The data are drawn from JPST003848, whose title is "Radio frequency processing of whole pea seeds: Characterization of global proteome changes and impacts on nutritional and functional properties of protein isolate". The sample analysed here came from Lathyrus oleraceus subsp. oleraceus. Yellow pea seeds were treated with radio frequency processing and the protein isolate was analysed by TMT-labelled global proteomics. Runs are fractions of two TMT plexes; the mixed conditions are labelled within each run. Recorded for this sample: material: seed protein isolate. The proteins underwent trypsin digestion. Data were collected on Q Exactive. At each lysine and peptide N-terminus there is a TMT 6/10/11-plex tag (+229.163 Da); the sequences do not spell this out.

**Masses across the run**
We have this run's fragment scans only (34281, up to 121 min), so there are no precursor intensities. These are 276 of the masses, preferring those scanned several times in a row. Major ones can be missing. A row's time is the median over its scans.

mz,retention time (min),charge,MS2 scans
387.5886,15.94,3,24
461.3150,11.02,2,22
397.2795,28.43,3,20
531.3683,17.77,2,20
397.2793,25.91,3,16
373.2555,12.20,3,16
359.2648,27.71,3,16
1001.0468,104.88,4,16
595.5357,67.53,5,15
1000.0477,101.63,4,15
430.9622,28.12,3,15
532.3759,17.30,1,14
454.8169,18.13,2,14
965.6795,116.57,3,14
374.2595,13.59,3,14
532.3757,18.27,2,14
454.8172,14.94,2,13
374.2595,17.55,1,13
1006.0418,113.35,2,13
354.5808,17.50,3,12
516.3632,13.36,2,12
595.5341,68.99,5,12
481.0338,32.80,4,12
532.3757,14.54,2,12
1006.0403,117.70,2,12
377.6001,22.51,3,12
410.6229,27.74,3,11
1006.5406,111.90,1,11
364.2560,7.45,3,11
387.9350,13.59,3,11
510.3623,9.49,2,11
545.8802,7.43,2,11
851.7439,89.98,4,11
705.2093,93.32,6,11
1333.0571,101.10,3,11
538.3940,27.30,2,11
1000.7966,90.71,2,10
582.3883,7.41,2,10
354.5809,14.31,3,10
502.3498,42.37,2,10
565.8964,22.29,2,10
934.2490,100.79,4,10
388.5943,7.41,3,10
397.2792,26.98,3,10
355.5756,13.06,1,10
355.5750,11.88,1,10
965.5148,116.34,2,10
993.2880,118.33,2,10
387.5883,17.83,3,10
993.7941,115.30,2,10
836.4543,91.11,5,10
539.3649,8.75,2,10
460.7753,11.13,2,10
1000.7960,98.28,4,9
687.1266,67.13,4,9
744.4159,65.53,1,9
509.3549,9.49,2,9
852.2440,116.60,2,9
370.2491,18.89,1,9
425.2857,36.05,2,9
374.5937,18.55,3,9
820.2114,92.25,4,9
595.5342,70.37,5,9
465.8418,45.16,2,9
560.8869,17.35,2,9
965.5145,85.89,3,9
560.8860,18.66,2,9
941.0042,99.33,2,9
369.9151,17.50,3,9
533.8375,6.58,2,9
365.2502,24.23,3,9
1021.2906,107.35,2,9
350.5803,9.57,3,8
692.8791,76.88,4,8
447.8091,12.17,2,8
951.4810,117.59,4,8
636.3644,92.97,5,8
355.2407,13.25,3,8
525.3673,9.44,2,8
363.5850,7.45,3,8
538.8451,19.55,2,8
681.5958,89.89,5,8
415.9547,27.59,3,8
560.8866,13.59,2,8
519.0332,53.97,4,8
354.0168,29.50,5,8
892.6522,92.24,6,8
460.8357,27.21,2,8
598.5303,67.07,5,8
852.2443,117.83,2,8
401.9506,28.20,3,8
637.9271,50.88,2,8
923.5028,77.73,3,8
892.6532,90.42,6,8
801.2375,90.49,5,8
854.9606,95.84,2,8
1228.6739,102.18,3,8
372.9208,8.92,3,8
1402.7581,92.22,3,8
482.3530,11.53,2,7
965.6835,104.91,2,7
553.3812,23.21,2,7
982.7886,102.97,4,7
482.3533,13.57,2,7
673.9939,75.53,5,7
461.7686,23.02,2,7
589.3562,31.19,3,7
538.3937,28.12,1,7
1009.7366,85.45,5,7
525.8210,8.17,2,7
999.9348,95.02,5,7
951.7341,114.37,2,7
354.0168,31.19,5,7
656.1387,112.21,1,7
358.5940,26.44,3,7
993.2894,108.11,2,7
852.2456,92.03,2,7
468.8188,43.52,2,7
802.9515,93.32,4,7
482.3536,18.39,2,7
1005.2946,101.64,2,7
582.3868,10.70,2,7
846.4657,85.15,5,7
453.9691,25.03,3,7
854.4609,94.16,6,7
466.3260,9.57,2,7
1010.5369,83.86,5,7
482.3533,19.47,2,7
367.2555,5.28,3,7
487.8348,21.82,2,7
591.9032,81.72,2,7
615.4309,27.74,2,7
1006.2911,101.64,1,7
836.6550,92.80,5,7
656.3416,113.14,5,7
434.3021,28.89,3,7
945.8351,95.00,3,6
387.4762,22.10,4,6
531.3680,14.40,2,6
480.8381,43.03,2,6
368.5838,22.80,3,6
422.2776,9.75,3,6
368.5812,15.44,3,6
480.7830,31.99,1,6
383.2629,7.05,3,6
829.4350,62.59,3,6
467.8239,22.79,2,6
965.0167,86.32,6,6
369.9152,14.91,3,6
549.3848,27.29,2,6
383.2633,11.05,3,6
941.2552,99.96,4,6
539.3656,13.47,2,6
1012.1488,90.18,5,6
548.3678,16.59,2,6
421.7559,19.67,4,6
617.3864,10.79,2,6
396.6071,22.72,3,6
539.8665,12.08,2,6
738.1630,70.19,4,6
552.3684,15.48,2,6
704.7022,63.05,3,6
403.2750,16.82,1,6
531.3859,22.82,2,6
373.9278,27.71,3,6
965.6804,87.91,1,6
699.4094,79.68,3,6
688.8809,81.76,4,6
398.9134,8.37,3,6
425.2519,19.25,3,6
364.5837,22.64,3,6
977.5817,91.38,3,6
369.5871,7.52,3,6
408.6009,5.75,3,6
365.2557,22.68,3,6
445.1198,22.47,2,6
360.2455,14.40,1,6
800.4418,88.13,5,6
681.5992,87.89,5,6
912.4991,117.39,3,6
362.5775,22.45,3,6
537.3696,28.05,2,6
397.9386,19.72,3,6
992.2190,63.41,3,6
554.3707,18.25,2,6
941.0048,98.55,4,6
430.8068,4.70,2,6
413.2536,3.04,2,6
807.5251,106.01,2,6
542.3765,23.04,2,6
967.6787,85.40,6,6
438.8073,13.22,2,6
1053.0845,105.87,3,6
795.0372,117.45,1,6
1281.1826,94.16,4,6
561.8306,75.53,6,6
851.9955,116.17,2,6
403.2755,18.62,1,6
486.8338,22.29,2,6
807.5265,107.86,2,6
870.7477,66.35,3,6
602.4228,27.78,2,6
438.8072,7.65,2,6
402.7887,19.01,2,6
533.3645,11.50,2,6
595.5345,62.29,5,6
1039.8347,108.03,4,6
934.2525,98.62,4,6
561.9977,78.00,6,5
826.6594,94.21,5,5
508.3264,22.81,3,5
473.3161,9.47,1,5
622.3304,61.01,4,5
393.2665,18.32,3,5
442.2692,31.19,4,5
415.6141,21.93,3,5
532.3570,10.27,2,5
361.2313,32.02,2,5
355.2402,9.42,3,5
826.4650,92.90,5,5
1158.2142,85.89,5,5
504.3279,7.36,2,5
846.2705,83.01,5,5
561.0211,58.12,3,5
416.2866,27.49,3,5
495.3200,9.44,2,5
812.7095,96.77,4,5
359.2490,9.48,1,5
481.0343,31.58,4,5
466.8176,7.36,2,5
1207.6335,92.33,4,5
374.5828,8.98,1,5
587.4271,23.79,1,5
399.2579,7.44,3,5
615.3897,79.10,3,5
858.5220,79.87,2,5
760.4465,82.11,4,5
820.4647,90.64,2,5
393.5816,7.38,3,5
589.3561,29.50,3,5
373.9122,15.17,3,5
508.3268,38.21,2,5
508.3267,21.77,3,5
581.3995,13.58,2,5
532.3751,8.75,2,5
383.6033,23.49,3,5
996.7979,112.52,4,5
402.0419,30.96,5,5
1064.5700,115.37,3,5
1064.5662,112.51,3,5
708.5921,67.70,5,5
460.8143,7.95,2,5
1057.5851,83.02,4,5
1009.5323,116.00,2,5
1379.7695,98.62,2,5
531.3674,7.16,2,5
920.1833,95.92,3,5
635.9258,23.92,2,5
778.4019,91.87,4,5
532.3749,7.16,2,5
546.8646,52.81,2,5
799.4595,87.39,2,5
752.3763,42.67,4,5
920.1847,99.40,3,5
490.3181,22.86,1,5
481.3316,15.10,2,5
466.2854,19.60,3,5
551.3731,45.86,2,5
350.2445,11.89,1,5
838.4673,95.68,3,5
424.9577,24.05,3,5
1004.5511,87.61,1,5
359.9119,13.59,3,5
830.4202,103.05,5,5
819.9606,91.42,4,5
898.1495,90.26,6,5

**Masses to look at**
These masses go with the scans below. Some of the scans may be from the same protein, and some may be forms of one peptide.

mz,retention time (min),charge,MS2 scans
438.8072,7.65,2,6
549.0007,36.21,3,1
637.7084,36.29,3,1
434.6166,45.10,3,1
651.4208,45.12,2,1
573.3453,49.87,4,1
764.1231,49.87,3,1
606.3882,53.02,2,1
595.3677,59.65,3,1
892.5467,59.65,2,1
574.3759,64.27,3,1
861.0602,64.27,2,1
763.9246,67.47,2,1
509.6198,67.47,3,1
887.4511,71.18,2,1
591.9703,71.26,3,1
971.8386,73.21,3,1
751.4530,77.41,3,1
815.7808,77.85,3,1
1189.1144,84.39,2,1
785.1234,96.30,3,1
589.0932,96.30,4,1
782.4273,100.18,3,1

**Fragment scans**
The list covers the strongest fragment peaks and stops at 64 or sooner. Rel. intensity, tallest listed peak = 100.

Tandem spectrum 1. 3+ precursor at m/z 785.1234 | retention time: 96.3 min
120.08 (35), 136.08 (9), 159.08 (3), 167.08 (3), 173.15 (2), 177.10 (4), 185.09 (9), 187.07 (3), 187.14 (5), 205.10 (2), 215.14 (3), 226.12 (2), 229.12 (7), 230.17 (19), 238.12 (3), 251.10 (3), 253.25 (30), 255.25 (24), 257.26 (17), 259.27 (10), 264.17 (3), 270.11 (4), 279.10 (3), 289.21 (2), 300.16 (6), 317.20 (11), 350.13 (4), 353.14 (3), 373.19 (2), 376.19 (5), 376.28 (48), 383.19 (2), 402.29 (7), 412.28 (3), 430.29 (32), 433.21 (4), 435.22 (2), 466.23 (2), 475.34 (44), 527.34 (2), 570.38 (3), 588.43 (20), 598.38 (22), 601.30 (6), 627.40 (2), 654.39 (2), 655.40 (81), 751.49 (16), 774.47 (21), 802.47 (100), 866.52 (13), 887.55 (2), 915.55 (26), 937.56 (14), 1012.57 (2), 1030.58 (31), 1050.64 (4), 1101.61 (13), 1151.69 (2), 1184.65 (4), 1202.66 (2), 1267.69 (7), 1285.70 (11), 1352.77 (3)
ID: SLPAGFLDATTLADYLVK 0.99
Source protein: argininosuccinate lyase (KIW84_051596, A0A9D5AG87)
Interpreted peaks:
376.28  y1
475.34  y2
588.43  y3
751.49  y4
866.52  y5
937.56  y6
1050.64  y7
1151.69  y8
317.20  b1
430.29  b2
527.34  b3
598.38  b4
655.40  b5
802.47  b6
915.55  b7
1030.58  b8
1101.61  b9
1202.66  b10
412.28  b2-18
1012.57  b8-18
1184.65  b10-18
1285.70  b11-18
289.21  a1
402.29  a2
570.38  a4
627.40  a5
774.47  a6
887.55  a7
159.08  int DA-28
177.10  int GF-28
187.07  int DA
187.14  int TL-28
205.10  int GF
215.14  int TL
226.12  int PAG
229.12  int LD
251.10  int DY-28
279.10  int DY
300.16  int LDA
350.13  int ADY
373.19  int PAGF
376.19  int FLD
433.21  int GFLD
601.30  int PAGFLD
120.08  imm F
136.08  imm Y
230.17  cleaved tag

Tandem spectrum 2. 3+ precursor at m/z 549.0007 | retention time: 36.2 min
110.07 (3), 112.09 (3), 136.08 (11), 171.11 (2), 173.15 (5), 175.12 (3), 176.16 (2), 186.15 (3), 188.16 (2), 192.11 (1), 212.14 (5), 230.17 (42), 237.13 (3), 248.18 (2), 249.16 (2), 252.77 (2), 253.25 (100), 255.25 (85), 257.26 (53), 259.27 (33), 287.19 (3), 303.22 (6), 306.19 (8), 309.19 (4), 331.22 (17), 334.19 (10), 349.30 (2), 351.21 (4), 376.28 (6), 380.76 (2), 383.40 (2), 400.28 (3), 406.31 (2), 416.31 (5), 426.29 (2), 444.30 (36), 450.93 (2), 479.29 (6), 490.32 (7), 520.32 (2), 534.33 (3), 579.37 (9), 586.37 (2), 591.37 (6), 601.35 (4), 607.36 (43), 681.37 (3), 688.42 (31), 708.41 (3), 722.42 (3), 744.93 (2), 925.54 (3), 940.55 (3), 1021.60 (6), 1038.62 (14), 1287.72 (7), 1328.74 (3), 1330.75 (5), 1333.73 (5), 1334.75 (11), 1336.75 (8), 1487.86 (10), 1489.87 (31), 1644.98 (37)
ID: TLYPPRPTNK 0.99
Source protein: DUF642 domain-containing protein (KIW84_060804, A0A9D5A3A7)
Interpreted peaks:
376.28  y1
490.32  y2
591.37  y3
688.42  y4
1038.62  y7
601.35  y8^2
331.22  b1
444.30  b2
607.36  b3
479.29  b6^2
1021.60  y7-17
426.29  b2-18
940.55  b6-17
303.22  a1
416.31  a2
579.37  a3
1644.98  p
351.21  int PPR
112.09  imm R-17
136.08  imm Y
230.17  cleaved tag

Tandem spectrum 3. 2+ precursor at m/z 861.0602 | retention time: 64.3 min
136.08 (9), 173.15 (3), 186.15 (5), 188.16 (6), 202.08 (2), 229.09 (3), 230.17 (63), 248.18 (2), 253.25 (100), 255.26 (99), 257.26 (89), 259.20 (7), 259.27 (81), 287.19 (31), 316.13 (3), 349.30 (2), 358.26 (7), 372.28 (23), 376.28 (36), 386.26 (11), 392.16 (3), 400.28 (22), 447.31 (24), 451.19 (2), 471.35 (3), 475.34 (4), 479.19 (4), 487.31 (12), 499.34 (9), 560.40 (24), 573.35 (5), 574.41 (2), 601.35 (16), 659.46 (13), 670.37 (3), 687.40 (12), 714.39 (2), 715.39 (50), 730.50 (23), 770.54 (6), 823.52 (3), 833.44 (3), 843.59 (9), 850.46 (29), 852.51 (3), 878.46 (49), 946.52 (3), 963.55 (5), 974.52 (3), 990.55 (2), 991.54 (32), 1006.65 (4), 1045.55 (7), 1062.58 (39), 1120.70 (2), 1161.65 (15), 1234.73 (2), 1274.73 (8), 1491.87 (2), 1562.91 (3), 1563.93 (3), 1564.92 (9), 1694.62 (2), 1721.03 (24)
ID: GVLPLNQPVVVK 0.90
Source protein: a variant or close relative of 60S ribosomal protein L27a-3 (KIW84_053421, A0A9D4WSY8)
Interpreted peaks:
376.28  y1
475.34  y2
574.41  y3
770.54  y5
287.19  b1
386.26  b2
499.34  b3
823.52  b6
259.20  a1
358.26  a2
471.35  a3
230.17  cleaved tag
Looks chimeric with: GISNNYIAVLAK (2+, m/z 861.02): b2 400.28, y2 447.31, b3 487.31, y3 560.40, b4 601.35, y4 659.46, b5 715.39, y5 730.50, y6 843.59, b6 878.46, b7 991.54, y7 1006.65, b8 1062.58, y8 1120.70, b9 1161.65, b10 1274.73

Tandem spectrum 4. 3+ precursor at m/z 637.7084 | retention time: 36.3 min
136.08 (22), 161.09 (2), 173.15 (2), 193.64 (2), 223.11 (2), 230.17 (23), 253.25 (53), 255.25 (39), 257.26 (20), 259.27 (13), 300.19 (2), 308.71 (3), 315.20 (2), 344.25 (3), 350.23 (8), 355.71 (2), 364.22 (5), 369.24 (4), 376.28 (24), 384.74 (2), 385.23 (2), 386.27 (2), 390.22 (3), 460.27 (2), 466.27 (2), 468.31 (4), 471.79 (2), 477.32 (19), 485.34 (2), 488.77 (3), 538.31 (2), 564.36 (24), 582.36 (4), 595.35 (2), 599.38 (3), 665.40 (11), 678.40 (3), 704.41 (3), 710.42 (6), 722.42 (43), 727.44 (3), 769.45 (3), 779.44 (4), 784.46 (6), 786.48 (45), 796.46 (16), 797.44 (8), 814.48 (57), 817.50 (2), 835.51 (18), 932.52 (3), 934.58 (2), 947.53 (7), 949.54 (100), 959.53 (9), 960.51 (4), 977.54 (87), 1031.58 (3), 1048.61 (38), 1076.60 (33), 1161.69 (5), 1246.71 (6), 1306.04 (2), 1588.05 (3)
ID: RVNQSYVIGTSTK 0.99
Source protein: 60S ribosomal protein L6 (KIW84_052090, A0A9D4WR70)
Interpreted peaks:
376.28  y1
477.32  y2
564.36  y3
665.40  y4
722.42  y5
835.51  y6
934.58  y7
386.27  b1
193.64  b1^2
485.34  b2
599.38  b3
300.19  b3^2
727.44  b4
364.22  b4^2
814.48  b5
977.54  b6
1076.60  b7
595.35  b8^2
1246.71  b9
704.41  y5-18
817.50  y6-18
468.31  b2-17
582.36  b3-17
710.42  b4-17
355.71  b4-17^2
796.46  b5-18
797.44  b5-17
959.53  b6-18
960.51  b6-17
786.48  a5
949.54  a6
1048.61  a7
136.08  imm Y
230.17  cleaved tag

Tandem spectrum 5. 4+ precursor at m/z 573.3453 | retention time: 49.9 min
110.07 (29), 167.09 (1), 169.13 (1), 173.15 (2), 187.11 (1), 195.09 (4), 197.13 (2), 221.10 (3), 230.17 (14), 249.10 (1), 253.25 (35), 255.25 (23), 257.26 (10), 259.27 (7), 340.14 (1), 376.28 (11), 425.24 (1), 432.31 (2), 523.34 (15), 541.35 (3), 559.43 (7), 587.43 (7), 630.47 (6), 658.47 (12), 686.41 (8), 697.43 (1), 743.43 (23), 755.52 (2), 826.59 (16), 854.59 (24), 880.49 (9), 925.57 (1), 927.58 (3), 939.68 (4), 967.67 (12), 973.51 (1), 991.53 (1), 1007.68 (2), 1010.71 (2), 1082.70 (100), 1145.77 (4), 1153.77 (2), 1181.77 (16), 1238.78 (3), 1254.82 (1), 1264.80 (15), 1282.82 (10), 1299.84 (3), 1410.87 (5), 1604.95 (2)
ID: KAPVIDVTQHGYFK 0.99
Source protein: 60S ribosomal protein L27a-3 (KIW84_053421, A0A9D4WSY8)
Interpreted peaks:
376.28  y1
523.34  y2
686.41  y3
743.43  y4
880.49  y5
587.43  b1
658.47  b2
755.52  b3
854.59  b4
967.67  b5
1082.70  b6
1181.77  b7
1282.82  b8
1410.87  b9
1604.95  b11
991.53  y6-17
1264.80  b8-18
697.43  b9-17^2
559.43  a1
630.47  a2
826.59  a4
939.68  a5
1153.77  a7
1254.82  a8
167.09  int HG-28
169.13  int PV-28
195.09  int HG
197.13  int PV
425.24  int PVID
110.07  imm H
230.17  cleaved tag

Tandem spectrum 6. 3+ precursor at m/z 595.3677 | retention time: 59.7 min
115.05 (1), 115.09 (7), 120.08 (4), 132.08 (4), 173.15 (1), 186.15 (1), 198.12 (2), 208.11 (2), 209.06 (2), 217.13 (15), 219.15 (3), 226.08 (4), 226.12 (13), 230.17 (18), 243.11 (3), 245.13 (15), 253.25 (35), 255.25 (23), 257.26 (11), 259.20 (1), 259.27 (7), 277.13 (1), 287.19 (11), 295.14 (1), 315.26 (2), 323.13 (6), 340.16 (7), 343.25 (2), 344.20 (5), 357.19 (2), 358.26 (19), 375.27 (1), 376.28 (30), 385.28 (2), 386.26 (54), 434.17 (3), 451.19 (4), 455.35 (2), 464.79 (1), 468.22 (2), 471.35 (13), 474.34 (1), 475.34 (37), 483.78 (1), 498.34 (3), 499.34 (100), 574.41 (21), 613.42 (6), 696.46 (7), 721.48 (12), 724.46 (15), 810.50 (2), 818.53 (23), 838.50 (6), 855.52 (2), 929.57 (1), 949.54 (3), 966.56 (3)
ID: GVLPQNQPFVVK 0.99
Source protein: 60S ribosomal protein L27a-3 (KIW84_053421, A0A9D4WSY8)
Interpreted peaks:
376.28  y1
475.34  y2
574.41  y3
721.48  y4
818.53  y5
287.19  b1
386.26  b2
499.34  b3
724.46  b5
838.50  b6
966.56  b7
929.57  y6-17
949.54  b7-17
259.20  a1
358.26  a2
471.35  a3
696.46  a5
810.50  a6
198.12  int PQ-28
217.13  int PF-28
226.12  int PQ
243.11  int QN
245.13  int PF
340.16  int PQN
344.20  int PFV
468.22  int PQNQ
120.08  imm F
230.17  cleaved tag

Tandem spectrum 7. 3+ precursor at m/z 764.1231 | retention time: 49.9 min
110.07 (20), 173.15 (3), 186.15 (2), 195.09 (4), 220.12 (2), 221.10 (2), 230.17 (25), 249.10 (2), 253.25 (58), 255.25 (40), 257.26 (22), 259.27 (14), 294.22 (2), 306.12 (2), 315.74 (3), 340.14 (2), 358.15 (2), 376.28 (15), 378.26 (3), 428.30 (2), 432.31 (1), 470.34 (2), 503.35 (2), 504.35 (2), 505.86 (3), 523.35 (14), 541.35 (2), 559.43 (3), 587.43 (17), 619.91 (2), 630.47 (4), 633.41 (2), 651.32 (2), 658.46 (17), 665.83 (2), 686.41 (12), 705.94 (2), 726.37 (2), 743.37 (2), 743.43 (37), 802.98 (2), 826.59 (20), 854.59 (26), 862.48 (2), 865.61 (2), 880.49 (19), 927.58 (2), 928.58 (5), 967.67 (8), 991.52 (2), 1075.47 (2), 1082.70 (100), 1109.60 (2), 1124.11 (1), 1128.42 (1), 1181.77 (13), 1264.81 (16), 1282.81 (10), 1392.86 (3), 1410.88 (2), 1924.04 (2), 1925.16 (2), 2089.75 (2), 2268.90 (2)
The same neutral mass as scan 5, at another charge and at about the same time. The peaks in common include scan 5's b7, b8, b9, y1, y2, y3, y4 and y5.
ID: KAPVIDVTQHGYFK 0.99
Source protein: 60S ribosomal protein L27a-3 (KIW84_053421, A0A9D4WSY8)
Interpreted peaks:
376.28  y1
523.35  y2
686.41  y3
743.43  y4
880.49  y5
1109.60  y7
587.43  b1
294.22  b1^2
658.46  b2
378.26  b3^2
854.59  b4
967.67  b5
1082.70  b6
1181.77  b7
1282.81  b8
1410.88  b9
705.94  b9^2
802.98  b11^2
991.52  y6-17
1264.81  b8-18
1392.86  b9-18
559.43  a1
630.47  a2
826.59  a4
195.09  int HG
358.15  int HGY
110.07  imm H
230.17  cleaved tag

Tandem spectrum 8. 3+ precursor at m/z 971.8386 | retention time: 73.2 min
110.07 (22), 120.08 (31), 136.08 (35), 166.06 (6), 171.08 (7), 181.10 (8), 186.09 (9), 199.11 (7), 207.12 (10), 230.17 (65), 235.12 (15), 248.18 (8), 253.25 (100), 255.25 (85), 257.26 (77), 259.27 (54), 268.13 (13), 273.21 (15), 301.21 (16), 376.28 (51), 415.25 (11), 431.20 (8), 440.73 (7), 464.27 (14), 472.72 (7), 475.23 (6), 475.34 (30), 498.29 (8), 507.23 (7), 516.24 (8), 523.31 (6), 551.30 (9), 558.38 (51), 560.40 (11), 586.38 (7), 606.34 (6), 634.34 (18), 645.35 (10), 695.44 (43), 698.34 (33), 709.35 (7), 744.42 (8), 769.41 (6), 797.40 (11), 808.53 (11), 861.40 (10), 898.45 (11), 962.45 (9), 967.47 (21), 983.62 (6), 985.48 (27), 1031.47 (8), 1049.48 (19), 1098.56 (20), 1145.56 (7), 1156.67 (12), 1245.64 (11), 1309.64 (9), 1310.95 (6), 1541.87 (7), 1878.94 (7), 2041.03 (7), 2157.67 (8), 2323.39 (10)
ID: AYSM[Oxidation]YTSIFPTSVGQYLHM[Oxidation]VK 0.99
Source protein: Transmembrane protein (KIW84_076844, A0A9D5A412)
Interpreted peaks:
376.28  y1
475.34  y2
301.21  b1
464.27  b2
551.30  b3
698.34  b4
861.40  b5
962.45  b6
1049.48  b7
1309.64  b9
558.38  y3-64
695.44  y4-64
808.53  y5-64
1156.67  y8-64
634.34  b4-64
797.40  b5-64
898.45  b6-64
985.48  b7-64
1031.47  b7-18
1098.56  b8-64
273.21  a1
523.31  a3
110.07  imm H
120.08  imm F
136.08  imm Y
230.17  cleaved tag

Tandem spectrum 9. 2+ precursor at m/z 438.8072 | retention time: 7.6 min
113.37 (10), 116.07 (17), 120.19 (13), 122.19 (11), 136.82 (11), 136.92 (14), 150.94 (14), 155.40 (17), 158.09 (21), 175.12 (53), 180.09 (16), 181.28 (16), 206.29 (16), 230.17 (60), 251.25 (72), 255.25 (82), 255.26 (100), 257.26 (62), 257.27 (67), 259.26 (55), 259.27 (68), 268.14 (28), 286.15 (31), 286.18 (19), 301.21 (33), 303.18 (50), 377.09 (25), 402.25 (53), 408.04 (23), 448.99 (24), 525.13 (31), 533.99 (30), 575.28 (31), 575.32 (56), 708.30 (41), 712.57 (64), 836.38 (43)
ID: unknown

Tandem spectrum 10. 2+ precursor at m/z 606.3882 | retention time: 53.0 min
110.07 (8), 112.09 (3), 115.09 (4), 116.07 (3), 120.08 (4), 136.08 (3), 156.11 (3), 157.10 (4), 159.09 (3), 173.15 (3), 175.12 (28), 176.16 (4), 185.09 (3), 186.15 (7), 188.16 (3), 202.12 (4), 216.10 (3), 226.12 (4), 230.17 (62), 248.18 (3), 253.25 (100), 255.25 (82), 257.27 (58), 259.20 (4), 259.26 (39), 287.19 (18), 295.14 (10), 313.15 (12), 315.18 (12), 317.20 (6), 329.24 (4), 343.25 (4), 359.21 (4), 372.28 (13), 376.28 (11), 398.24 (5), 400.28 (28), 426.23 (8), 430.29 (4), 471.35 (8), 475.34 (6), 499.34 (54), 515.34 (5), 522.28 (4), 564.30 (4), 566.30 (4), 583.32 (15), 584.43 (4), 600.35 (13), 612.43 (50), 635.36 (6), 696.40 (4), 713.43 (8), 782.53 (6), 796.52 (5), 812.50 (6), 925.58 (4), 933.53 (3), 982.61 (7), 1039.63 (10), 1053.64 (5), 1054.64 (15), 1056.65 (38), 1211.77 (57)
ID: GLVLPSQIR 0.99
Source protein: Uncharacterized protein (KIW84_065903, A0A9D5AAW2)
Interpreted peaks:
175.12  y1
600.35  y5
713.43  y6
812.50  y7
925.58  y8
287.19  b1
400.28  b2
499.34  b3
612.43  b4
796.52  b6
583.32  y5-17
696.40  y6-17
398.24  y7-17^2
259.20  a1
372.28  a2
471.35  a3
584.43  a4
1211.77  p
295.14  int PSQ-18
313.15  int PSQ
426.23  int LPSQ
112.09  imm R-17
230.17  cleaved tag

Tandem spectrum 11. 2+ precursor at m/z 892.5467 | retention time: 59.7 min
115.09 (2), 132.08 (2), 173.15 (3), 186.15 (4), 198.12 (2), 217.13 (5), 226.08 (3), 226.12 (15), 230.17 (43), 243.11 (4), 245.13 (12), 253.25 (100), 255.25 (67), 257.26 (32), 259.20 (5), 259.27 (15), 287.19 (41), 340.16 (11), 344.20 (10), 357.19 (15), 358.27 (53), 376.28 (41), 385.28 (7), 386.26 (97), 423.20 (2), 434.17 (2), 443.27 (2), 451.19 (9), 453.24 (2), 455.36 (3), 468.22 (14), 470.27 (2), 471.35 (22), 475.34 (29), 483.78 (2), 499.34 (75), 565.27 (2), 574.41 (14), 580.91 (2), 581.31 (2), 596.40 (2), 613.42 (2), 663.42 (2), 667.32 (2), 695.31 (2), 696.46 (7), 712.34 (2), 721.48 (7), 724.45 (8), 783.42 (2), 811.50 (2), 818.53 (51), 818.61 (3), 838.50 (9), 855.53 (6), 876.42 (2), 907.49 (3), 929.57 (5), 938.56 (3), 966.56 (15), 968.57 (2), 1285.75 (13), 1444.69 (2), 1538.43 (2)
The same neutral mass as scan 6, at another charge and at about the same time. The peaks in common include scan 6's b5, b6, b7, y1, y2, y3, y4 and y5.
ID: GVLPQNQPFVVK 0.99
Source protein: 60S ribosomal protein L27a-3 (KIW84_053421, A0A9D4WSY8)
Interpreted peaks:
376.28  y1
475.34  y2
574.41  y3
721.48  y4
818.53  y5
1285.75  y9
287.19  b1
386.26  b2
499.34  b3
596.40  b4
724.45  b5
838.50  b6
966.56  b7
929.57  y6-17
259.20  a1
358.27  a2
471.35  a3
696.46  a5
938.56  a7
198.12  int PQ-28
217.13  int PF-28
226.12  int PQ
243.11  int QN
245.13  int PF
340.16  int PQN
344.20  int PFV
443.27  int PFVV
453.24  int LPQN
468.22  int PQNQ
565.27  int PQNQP
712.34  int PQNQPF
230.17  cleaved tag

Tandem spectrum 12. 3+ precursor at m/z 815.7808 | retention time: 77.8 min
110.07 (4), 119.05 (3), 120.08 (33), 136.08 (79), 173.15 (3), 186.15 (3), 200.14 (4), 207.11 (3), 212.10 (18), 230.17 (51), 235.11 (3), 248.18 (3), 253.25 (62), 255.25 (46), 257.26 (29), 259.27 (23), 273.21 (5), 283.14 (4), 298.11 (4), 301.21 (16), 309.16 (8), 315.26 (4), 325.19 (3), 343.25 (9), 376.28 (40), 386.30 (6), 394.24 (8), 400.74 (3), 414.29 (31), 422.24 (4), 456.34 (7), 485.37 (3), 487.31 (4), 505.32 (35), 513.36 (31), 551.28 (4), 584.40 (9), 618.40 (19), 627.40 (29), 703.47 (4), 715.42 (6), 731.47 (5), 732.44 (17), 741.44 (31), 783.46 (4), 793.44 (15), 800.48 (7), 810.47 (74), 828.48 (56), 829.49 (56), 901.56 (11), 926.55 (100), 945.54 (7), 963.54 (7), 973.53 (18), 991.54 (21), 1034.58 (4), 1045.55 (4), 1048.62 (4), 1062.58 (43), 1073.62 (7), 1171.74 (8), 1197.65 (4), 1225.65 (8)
ID: AIVNNSYAYFFPPNIEK 0.99
Source protein: a variant or close relative of Transmembrane protein (KIW84_076844, A0A9D5A412)
Interpreted peaks:
376.28  y1
505.32  y2
618.40  y3
732.44  y4
829.49  y5
926.55  y6
1073.62  y7
301.21  b1
414.29  b2
513.36  b3
627.40  b4
741.44  b5
828.48  b6
991.54  b7
1062.58  b8
1225.65  b9
487.31  y2-18
715.42  y4-17
810.47  b6-18
973.53  b7-18
1045.55  b8-17
273.21  a1
386.30  a2
485.37  a3
800.48  a6
963.54  a7
1034.58  a8
1197.65  a9
207.11  int YA-28
212.10  int PN
235.11  int YA
309.16  int PPN
325.19  int PNI
422.24  int PPNI
551.28  int PPNIE
120.08  imm F
136.08  imm Y
230.17  cleaved tag
Looks chimeric with: LLQFPSVLEK (2+, m/z 816.51): b2 456.34, b3 584.40, b4 731.47, y6 901.56, y7 1048.62

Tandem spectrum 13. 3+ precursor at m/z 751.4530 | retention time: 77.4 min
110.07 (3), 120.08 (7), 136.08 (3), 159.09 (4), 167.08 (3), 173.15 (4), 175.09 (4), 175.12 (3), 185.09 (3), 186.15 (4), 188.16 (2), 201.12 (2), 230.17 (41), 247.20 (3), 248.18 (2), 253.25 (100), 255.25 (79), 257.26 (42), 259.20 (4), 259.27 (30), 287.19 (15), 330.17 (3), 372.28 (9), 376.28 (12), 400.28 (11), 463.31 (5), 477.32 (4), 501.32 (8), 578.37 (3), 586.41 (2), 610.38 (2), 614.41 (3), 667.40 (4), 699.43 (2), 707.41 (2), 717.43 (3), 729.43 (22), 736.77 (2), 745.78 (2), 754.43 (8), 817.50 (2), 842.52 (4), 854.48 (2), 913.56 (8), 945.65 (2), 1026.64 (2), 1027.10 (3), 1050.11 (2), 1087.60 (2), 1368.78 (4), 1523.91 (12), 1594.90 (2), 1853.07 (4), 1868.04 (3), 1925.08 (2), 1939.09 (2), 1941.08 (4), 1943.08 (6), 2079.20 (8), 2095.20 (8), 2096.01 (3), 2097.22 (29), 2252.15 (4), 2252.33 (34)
ID: no reliable match

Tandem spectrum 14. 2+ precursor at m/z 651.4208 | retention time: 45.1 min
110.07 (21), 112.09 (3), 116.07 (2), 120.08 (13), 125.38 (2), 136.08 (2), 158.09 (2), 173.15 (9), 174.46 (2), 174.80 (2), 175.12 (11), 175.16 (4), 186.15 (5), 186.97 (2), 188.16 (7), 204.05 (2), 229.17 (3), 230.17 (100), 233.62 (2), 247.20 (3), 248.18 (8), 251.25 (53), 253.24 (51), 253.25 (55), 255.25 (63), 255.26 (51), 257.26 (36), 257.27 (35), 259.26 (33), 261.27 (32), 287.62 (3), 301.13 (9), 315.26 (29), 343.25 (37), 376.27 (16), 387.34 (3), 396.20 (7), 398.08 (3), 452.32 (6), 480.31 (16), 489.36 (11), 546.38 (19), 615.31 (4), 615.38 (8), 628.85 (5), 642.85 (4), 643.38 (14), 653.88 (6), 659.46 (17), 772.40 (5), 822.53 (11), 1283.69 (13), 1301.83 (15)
ID: IHYIGLK 0.90
Source protein: PITH domain-containing protein (KIW84_015153, A0A9D5H072)
Interpreted peaks:
376.27  y1
489.36  y2
546.38  y3
659.46  y4
822.53  y5
343.25  b1
480.31  b2
643.38  b3
315.26  a1
452.32  a2
615.38  a3
1301.83  p
110.07  imm H
136.08  imm Y
230.17  cleaved tag

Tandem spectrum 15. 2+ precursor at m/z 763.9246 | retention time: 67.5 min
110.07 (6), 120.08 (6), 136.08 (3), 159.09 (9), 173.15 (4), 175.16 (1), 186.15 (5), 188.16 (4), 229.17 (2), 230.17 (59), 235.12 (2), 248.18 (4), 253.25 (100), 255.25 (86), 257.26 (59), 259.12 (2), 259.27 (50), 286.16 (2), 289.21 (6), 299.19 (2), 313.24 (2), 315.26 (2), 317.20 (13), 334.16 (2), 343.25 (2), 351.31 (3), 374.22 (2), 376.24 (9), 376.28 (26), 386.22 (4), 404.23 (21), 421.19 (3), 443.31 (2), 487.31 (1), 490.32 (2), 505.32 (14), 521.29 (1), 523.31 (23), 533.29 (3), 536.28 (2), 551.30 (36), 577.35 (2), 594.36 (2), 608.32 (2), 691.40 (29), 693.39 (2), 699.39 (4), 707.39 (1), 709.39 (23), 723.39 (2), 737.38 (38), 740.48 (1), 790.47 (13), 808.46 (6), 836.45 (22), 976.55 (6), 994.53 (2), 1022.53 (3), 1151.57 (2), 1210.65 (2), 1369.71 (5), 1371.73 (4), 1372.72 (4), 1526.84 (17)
ID: SSFWVWEK 0.99
Source protein: Transmembrane protein (KIW84_076844, A0A9D5A412)
Interpreted peaks:
376.28  y1
505.32  y2
691.40  y3
790.47  y4
976.55  y5
1210.65  y7
317.20  b1
404.23  b2
551.30  b3
737.38  b4
836.45  b5
1022.53  b6
1151.57  b7
487.31  y2-18
386.22  b2-18
533.29  b3-18
289.21  a1
376.24  a2
523.31  a3
709.39  a4
808.46  a5
994.53  a6
1526.84  p
421.19  int SFW
120.08  imm F
159.09  imm W
230.17  cleaved tag

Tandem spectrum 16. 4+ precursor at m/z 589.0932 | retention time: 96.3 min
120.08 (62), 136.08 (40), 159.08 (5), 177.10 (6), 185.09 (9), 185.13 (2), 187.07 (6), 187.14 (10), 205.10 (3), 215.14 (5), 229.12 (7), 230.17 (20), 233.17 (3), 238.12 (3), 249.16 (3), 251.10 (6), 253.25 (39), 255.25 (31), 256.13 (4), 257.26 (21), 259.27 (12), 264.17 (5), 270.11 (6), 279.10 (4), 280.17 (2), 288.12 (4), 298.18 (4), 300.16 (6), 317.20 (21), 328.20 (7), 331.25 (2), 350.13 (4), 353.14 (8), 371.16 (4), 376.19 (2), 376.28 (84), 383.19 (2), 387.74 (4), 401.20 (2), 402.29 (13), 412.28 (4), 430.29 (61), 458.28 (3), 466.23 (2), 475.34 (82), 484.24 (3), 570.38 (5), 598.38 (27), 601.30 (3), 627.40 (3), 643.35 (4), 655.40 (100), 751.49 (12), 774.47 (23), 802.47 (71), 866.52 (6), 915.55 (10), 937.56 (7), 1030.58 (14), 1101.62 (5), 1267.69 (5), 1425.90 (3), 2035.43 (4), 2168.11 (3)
The same neutral mass as scan 1, at another charge and at about the same time. Shared peaks include scan 1's b7, b8, b9, y1, y2, y4, y5 and y6.
ID: SLPAGFLDATTLADYLVK 0.99
Source protein: argininosuccinate lyase (KIW84_051596, A0A9D5AG87)
Interpreted peaks:
376.28  y1
475.34  y2
751.49  y4
866.52  y5
937.56  y6
317.20  b1
430.29  b2
598.38  b4
655.40  b5
802.47  b6
915.55  b7
1030.58  b8
1101.62  b9
412.28  b2-18
402.29  a2
570.38  a4
627.40  a5
774.47  a6
159.08  int DA-28
177.10  int GF-28
185.13  int LA
187.07  int DA
187.14  int TL-28
205.10  int GF
215.14  int TL
229.12  int LD
251.10  int DY-28
270.11  int DAT-18
279.10  int DY
288.12  int DAT
300.16  int LDA
350.13  int ADY
376.19  int FLD
401.20  int LDAT
601.30  int PAGFLD
120.08  imm F
136.08  imm Y
230.17  cleaved tag

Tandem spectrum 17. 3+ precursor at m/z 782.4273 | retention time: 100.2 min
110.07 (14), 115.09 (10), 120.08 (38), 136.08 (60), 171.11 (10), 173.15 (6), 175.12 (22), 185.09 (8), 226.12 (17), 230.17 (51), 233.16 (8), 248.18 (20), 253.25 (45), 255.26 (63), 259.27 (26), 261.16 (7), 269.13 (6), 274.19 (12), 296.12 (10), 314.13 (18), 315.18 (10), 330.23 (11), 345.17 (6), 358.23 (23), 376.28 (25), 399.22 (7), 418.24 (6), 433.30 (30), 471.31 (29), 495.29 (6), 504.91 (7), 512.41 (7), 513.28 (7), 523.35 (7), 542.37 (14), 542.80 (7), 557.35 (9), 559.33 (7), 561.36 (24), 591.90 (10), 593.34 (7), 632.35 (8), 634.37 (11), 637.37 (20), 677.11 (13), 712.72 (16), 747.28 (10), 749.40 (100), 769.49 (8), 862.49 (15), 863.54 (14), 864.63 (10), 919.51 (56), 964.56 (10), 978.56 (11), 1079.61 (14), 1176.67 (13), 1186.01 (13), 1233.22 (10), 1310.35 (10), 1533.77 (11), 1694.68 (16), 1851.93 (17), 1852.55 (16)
ID: QLYDLGYSPTDIITTLFR 0.99
Source protein: Subunit of heteropentameric Replication factor C (RF-C) (KIW84_042062, A0A9D4XAA9)
Interpreted peaks:
175.12  y1
637.37  y5
863.54  y7
978.56  y8
1079.61  y9
1176.67  y10
632.35  y11^2
358.23  b1
471.31  b2
634.37  b3
749.40  b4
862.49  b5
919.51  b6
418.24  y3-17
330.23  a1
296.12  int PTD-18
314.13  int PTD
120.08  imm F
136.08  imm Y
230.17  cleaved tag

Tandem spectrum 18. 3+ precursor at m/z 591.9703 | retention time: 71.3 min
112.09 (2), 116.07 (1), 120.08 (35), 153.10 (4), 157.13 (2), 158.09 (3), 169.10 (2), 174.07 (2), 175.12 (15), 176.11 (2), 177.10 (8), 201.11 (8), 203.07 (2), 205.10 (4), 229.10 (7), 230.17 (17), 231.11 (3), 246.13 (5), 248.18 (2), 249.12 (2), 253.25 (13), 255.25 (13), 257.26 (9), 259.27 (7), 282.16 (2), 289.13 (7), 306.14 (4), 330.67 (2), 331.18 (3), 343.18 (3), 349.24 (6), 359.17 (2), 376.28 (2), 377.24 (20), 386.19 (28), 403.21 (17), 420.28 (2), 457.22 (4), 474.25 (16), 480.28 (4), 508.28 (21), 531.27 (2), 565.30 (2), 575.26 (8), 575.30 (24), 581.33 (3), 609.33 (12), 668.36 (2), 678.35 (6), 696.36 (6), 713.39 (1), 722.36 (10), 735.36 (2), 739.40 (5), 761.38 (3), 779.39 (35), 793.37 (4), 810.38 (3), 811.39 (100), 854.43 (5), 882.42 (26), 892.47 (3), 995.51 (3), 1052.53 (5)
ID: FMTSDALGFTAPMR 0.99
Source protein: argininosuccinate lyase (KIW84_051596, A0A9D5AG87)
Interpreted peaks:
175.12  y1
403.21  y3
474.25  y4
575.30  y5
722.36  y6
779.39  y7
892.47  y8
377.24  b1
508.28  b2
609.33  b3
696.36  b4
811.39  b5
882.42  b6
995.51  b7
1052.53  b8
158.09  y1-17
289.13  y2-17
386.19  y3-17
457.22  y4-17
761.38  y7-18
678.35  b4-18
793.37  b5-18
349.24  a1
480.28  a2
581.33  a3
668.36  a4
854.43  a6
169.10  int AP
177.10  int GF-28
201.11  int PM-28
203.07  int SD
205.10  int GF
229.10  int PM
231.11  int FT-18
249.12  int FT
306.14  int GFT
112.09  imm R-17
120.08  imm F
230.17  cleaved tag

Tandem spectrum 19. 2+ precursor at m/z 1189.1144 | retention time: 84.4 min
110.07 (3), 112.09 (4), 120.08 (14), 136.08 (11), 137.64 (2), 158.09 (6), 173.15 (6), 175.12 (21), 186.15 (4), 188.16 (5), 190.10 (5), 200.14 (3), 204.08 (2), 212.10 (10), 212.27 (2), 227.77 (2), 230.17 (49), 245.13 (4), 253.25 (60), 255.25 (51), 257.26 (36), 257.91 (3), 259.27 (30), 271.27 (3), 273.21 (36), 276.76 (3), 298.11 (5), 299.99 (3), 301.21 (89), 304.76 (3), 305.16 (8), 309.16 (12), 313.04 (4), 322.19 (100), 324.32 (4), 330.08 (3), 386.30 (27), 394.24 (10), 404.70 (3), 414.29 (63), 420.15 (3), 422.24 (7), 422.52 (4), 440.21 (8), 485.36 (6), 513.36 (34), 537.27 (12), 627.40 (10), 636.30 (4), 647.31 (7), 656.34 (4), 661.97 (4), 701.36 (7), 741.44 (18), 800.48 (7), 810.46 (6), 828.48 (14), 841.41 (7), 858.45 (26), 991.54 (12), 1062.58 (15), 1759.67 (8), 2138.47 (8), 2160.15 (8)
ID: AIVNNSYAYFFPPNIDFR 0.99
Source protein: Transmembrane protein (KIW84_076844, A0A9D5A412)
Interpreted peaks:
175.12  y1
322.19  y2
858.45  y7
301.21  b1
414.29  b2
513.36  b3
627.40  b4
741.44  b5
828.48  b6
991.54  b7
1062.58  b8
158.09  y1-17
305.16  y2-17
647.31  y5-17
841.41  y7-17
810.46  b6-18
273.21  a1
386.30  a2
485.36  a3
800.48  a6
212.10  int PN
245.13  int FP
309.16  int PPN
422.24  int PPNI
440.21  int PNID
537.27  int PPNID
112.09  imm R-17
120.08  imm F
136.08  imm Y
230.17  cleaved tag

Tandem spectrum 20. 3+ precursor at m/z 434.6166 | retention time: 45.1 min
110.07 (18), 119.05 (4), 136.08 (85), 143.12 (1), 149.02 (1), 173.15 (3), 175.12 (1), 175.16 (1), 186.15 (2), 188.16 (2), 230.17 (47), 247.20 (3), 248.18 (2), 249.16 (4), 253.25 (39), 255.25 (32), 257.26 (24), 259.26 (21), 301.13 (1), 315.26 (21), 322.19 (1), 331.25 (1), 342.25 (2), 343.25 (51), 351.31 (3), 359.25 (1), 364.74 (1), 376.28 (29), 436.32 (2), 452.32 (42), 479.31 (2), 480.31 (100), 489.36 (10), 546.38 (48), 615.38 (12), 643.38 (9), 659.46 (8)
Same neutral mass as scan 14, in a different charge state and at about the same time. Shared peaks include scan 14's b1, b2, b3, y1, y2, y3 and y4.
ID: IHYIGLK 0.90
Source protein: PITH domain-containing protein (KIW84_015153, A0A9D5H072)
Interpreted peaks:
376.28  y1
489.36  y2
546.38  y3
659.46  y4
343.25  b1
480.31  b2
643.38  b3
322.19  b3^2
359.25  y1-17
315.26  a1
452.32  a2
615.38  a3
301.13  int HY
110.07  imm H
136.08  imm Y
230.17  cleaved tag

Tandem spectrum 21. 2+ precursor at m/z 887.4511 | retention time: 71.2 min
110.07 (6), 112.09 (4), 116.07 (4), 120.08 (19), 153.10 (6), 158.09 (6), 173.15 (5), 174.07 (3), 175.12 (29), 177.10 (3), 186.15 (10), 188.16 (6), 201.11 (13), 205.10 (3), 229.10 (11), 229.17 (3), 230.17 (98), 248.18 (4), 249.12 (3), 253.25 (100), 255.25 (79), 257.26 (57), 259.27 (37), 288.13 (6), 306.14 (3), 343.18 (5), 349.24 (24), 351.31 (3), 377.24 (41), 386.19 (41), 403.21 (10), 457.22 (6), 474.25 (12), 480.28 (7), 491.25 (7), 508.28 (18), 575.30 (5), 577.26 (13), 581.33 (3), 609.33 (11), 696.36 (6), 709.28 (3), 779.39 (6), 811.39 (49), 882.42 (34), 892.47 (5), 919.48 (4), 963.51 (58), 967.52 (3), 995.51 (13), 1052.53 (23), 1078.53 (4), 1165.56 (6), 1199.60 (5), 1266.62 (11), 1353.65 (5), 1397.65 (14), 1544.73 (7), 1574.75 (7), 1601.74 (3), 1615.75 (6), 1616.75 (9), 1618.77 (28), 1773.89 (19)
The same neutral mass as scan 18, at another charge and at about the same time. Shared peaks include scan 18's b7, b8, y1, y3, y4, y5, y7 and y8.
ID: FMTSDALGFTAPMR 0.99
Source protein: argininosuccinate lyase (KIW84_051596, A0A9D5AG87)
Interpreted peaks:
175.12  y1
403.21  y3
474.25  y4
575.30  y5
779.39  y7
892.47  y8
963.51  y9
1078.53  y10
1165.56  y11
1266.62  y12
1397.65  y13
377.24  b1
508.28  b2
609.33  b3
696.36  b4
811.39  b5
882.42  b6
995.51  b7
1052.53  b8
1199.60  b9
158.09  y1-17
386.19  y3-17
457.22  y4-17
349.24  a1
480.28  a2
581.33  a3
1773.89  p
177.10  int GF-28
201.11  int PM-28
205.10  int GF
229.10  int PM
249.12  int FT
288.13  int GFT-18
306.14  int GFT
112.09  imm R-17
120.08  imm F
230.17  cleaved tag

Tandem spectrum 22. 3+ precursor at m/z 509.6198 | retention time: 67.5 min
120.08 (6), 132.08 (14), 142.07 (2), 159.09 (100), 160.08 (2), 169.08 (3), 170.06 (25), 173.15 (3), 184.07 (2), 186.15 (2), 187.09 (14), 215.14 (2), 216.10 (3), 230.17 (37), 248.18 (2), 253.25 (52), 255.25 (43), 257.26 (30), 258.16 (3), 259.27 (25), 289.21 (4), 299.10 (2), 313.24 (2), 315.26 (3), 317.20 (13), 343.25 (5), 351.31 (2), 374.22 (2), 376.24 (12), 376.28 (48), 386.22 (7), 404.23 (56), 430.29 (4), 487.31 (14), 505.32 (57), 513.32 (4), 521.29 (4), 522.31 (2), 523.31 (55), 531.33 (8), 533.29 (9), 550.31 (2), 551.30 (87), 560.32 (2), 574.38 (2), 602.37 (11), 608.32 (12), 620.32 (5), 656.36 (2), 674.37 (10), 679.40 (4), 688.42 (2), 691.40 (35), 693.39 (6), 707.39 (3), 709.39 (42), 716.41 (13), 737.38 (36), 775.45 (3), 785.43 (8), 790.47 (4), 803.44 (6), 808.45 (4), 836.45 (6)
The same neutral mass as scan 15, at another charge and at about the same time. Recurring here: that scan's b2, b3, b4, b5, y1, y2, y3 and y4.
ID: SSFWVWEK 0.99
Source protein: Transmembrane protein (KIW84_076844, A0A9D5A412)
Interpreted peaks:
376.28  y1
505.32  y2
691.40  y3
790.47  y4
317.20  b1
404.23  b2
551.30  b3
737.38  b4
836.45  b5
487.31  y2-18
674.37  y3-17
386.22  b2-18
533.29  b3-18
289.21  a1
376.24  a2
523.31  a3
709.39  a4
808.45  a5
120.08  imm F
159.09  imm W
230.17  cleaved tag

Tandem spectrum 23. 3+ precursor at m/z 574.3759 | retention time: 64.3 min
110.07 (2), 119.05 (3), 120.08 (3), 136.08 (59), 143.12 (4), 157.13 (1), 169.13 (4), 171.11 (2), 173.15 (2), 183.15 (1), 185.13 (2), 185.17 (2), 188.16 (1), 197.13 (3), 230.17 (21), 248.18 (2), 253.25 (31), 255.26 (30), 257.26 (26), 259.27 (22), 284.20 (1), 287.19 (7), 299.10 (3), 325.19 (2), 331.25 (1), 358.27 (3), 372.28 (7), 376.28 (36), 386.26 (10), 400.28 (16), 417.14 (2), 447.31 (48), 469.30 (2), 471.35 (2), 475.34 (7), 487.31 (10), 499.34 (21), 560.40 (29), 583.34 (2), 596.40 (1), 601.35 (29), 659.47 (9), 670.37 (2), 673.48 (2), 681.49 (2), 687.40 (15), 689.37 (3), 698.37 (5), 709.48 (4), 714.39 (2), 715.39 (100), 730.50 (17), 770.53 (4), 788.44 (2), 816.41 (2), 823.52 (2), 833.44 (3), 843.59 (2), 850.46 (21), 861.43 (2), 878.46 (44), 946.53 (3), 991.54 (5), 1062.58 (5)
The same neutral mass as scan 3, at another charge and at about the same time. Shared peaks include that scan's b1, b2, b3, b6, y1, y2 and y5.
ID: GVLPLNQPVVVK 0.90
Source protein: a variant or close relative of 60S ribosomal protein L27a-3 (KIW84_053421, A0A9D4WSY8)
Interpreted peaks:
376.28  y1
475.34  y2
673.48  y4
770.53  y5
287.19  b1
386.26  b2
499.34  b3
596.40  b4
709.48  b5
823.52  b6
358.27  a2
471.35  a3
681.49  a5
230.17  cleaved tag
Looks chimeric with: GISNNYIAVLAK (3+, m/z 574.35): b2 400.28, y2 447.31, b3 487.31, y3 560.40, b4 601.35, y4 659.47, b5 715.39, y5 730.50, y6 843.59, b6 878.46, b7 991.54, b8 1062.58

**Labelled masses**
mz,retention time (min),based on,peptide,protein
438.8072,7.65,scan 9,unknown,-
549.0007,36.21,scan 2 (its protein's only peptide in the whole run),TLYPPRPTNK,DUF642 domain-containing protein (A0A9D5A3A7) (rests on one peptide)
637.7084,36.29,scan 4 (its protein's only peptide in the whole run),RVNQSYVIGTSTK,60S ribosomal protein L6 (A0A9D4WR70) (rests on one peptide)
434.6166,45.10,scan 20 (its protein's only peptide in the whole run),IHYIGLK,PITH domain-containing protein (A0A9D5H072) (rests on one peptide)
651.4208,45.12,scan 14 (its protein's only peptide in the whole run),IHYIGLK,PITH domain-containing protein (A0A9D5H072) (rests on one peptide)
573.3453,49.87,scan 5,KAPVIDVTQHGYFK,60S ribosomal protein L27a-3 (A0A9D4WSY8)
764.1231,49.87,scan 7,KAPVIDVTQHGYFK,60S ribosomal protein L27a-3 (A0A9D4WSY8)
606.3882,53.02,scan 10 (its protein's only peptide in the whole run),GLVLPSQIR,Uncharacterized protein (A0A9D5AAW2) (rests on one peptide)
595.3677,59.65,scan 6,GVLPQNQPFVVK,60S ribosomal protein L27a-3 (A0A9D4WSY8)
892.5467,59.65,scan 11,GVLPQNQPFVVK,60S ribosomal protein L27a-3 (A0A9D4WSY8)
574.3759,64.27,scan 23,GVLPLNQPVVVK,a variant or close relative of 60S ribosomal protein L27a-3 (A0A9D4WSY8)
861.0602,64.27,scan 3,GVLPLNQPVVVK,a variant or close relative of 60S ribosomal protein L27a-3 (A0A9D4WSY8)
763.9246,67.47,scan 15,SSFWVWEK,Transmembrane protein (A0A9D5A412)
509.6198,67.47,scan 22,SSFWVWEK,Transmembrane protein (A0A9D5A412)
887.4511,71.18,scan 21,FMTSDALGFTAPMR,argininosuccinate lyase (A0A9D5AG87)
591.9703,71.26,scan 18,FMTSDALGFTAPMR,argininosuccinate lyase (A0A9D5AG87)
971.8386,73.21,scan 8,AYSM[Oxidation]YTSIFPTSVGQYLHM[Oxidation]VK,Transmembrane protein (A0A9D5A412)
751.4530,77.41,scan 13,unknown,-
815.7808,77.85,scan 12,AIVNNSYAYFFPPNIEK,a variant or close relative of Transmembrane protein (A0A9D5A412)
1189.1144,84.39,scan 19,AIVNNSYAYFFPPNIDFR,Transmembrane protein (A0A9D5A412)
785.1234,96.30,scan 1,SLPAGFLDATTLADYLVK,argininosuccinate lyase (A0A9D5AG87)
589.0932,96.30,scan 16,SLPAGFLDATTLADYLVK,argininosuccinate lyase (A0A9D5AG87)
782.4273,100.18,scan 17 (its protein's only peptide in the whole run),QLYDLGYSPTDIITTLFR,Subunit of heteropentameric Replication factor C (RF-C) (A0A9D4XAA9) (rests on one peptide)

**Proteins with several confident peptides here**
- Scans 1, 16, 18 and 21: 2 peptides of argininosuccinate lyase (KIW84_051596, A0A9D5AG87). These scans cover residues 284-297 and 433-450 of its 533 residues.
- Scans 3, 5, 6, 7, 11 and 23: 3 peptides of 60S ribosomal protein L27a-3 (KIW84_053421, A0A9D4WSY8) or of its close relatives.
- Scans 8, 12, 15, 19 and 22: 4 peptides of Transmembrane protein (KIW84_076844, A0A9D5A412) or of its close relatives.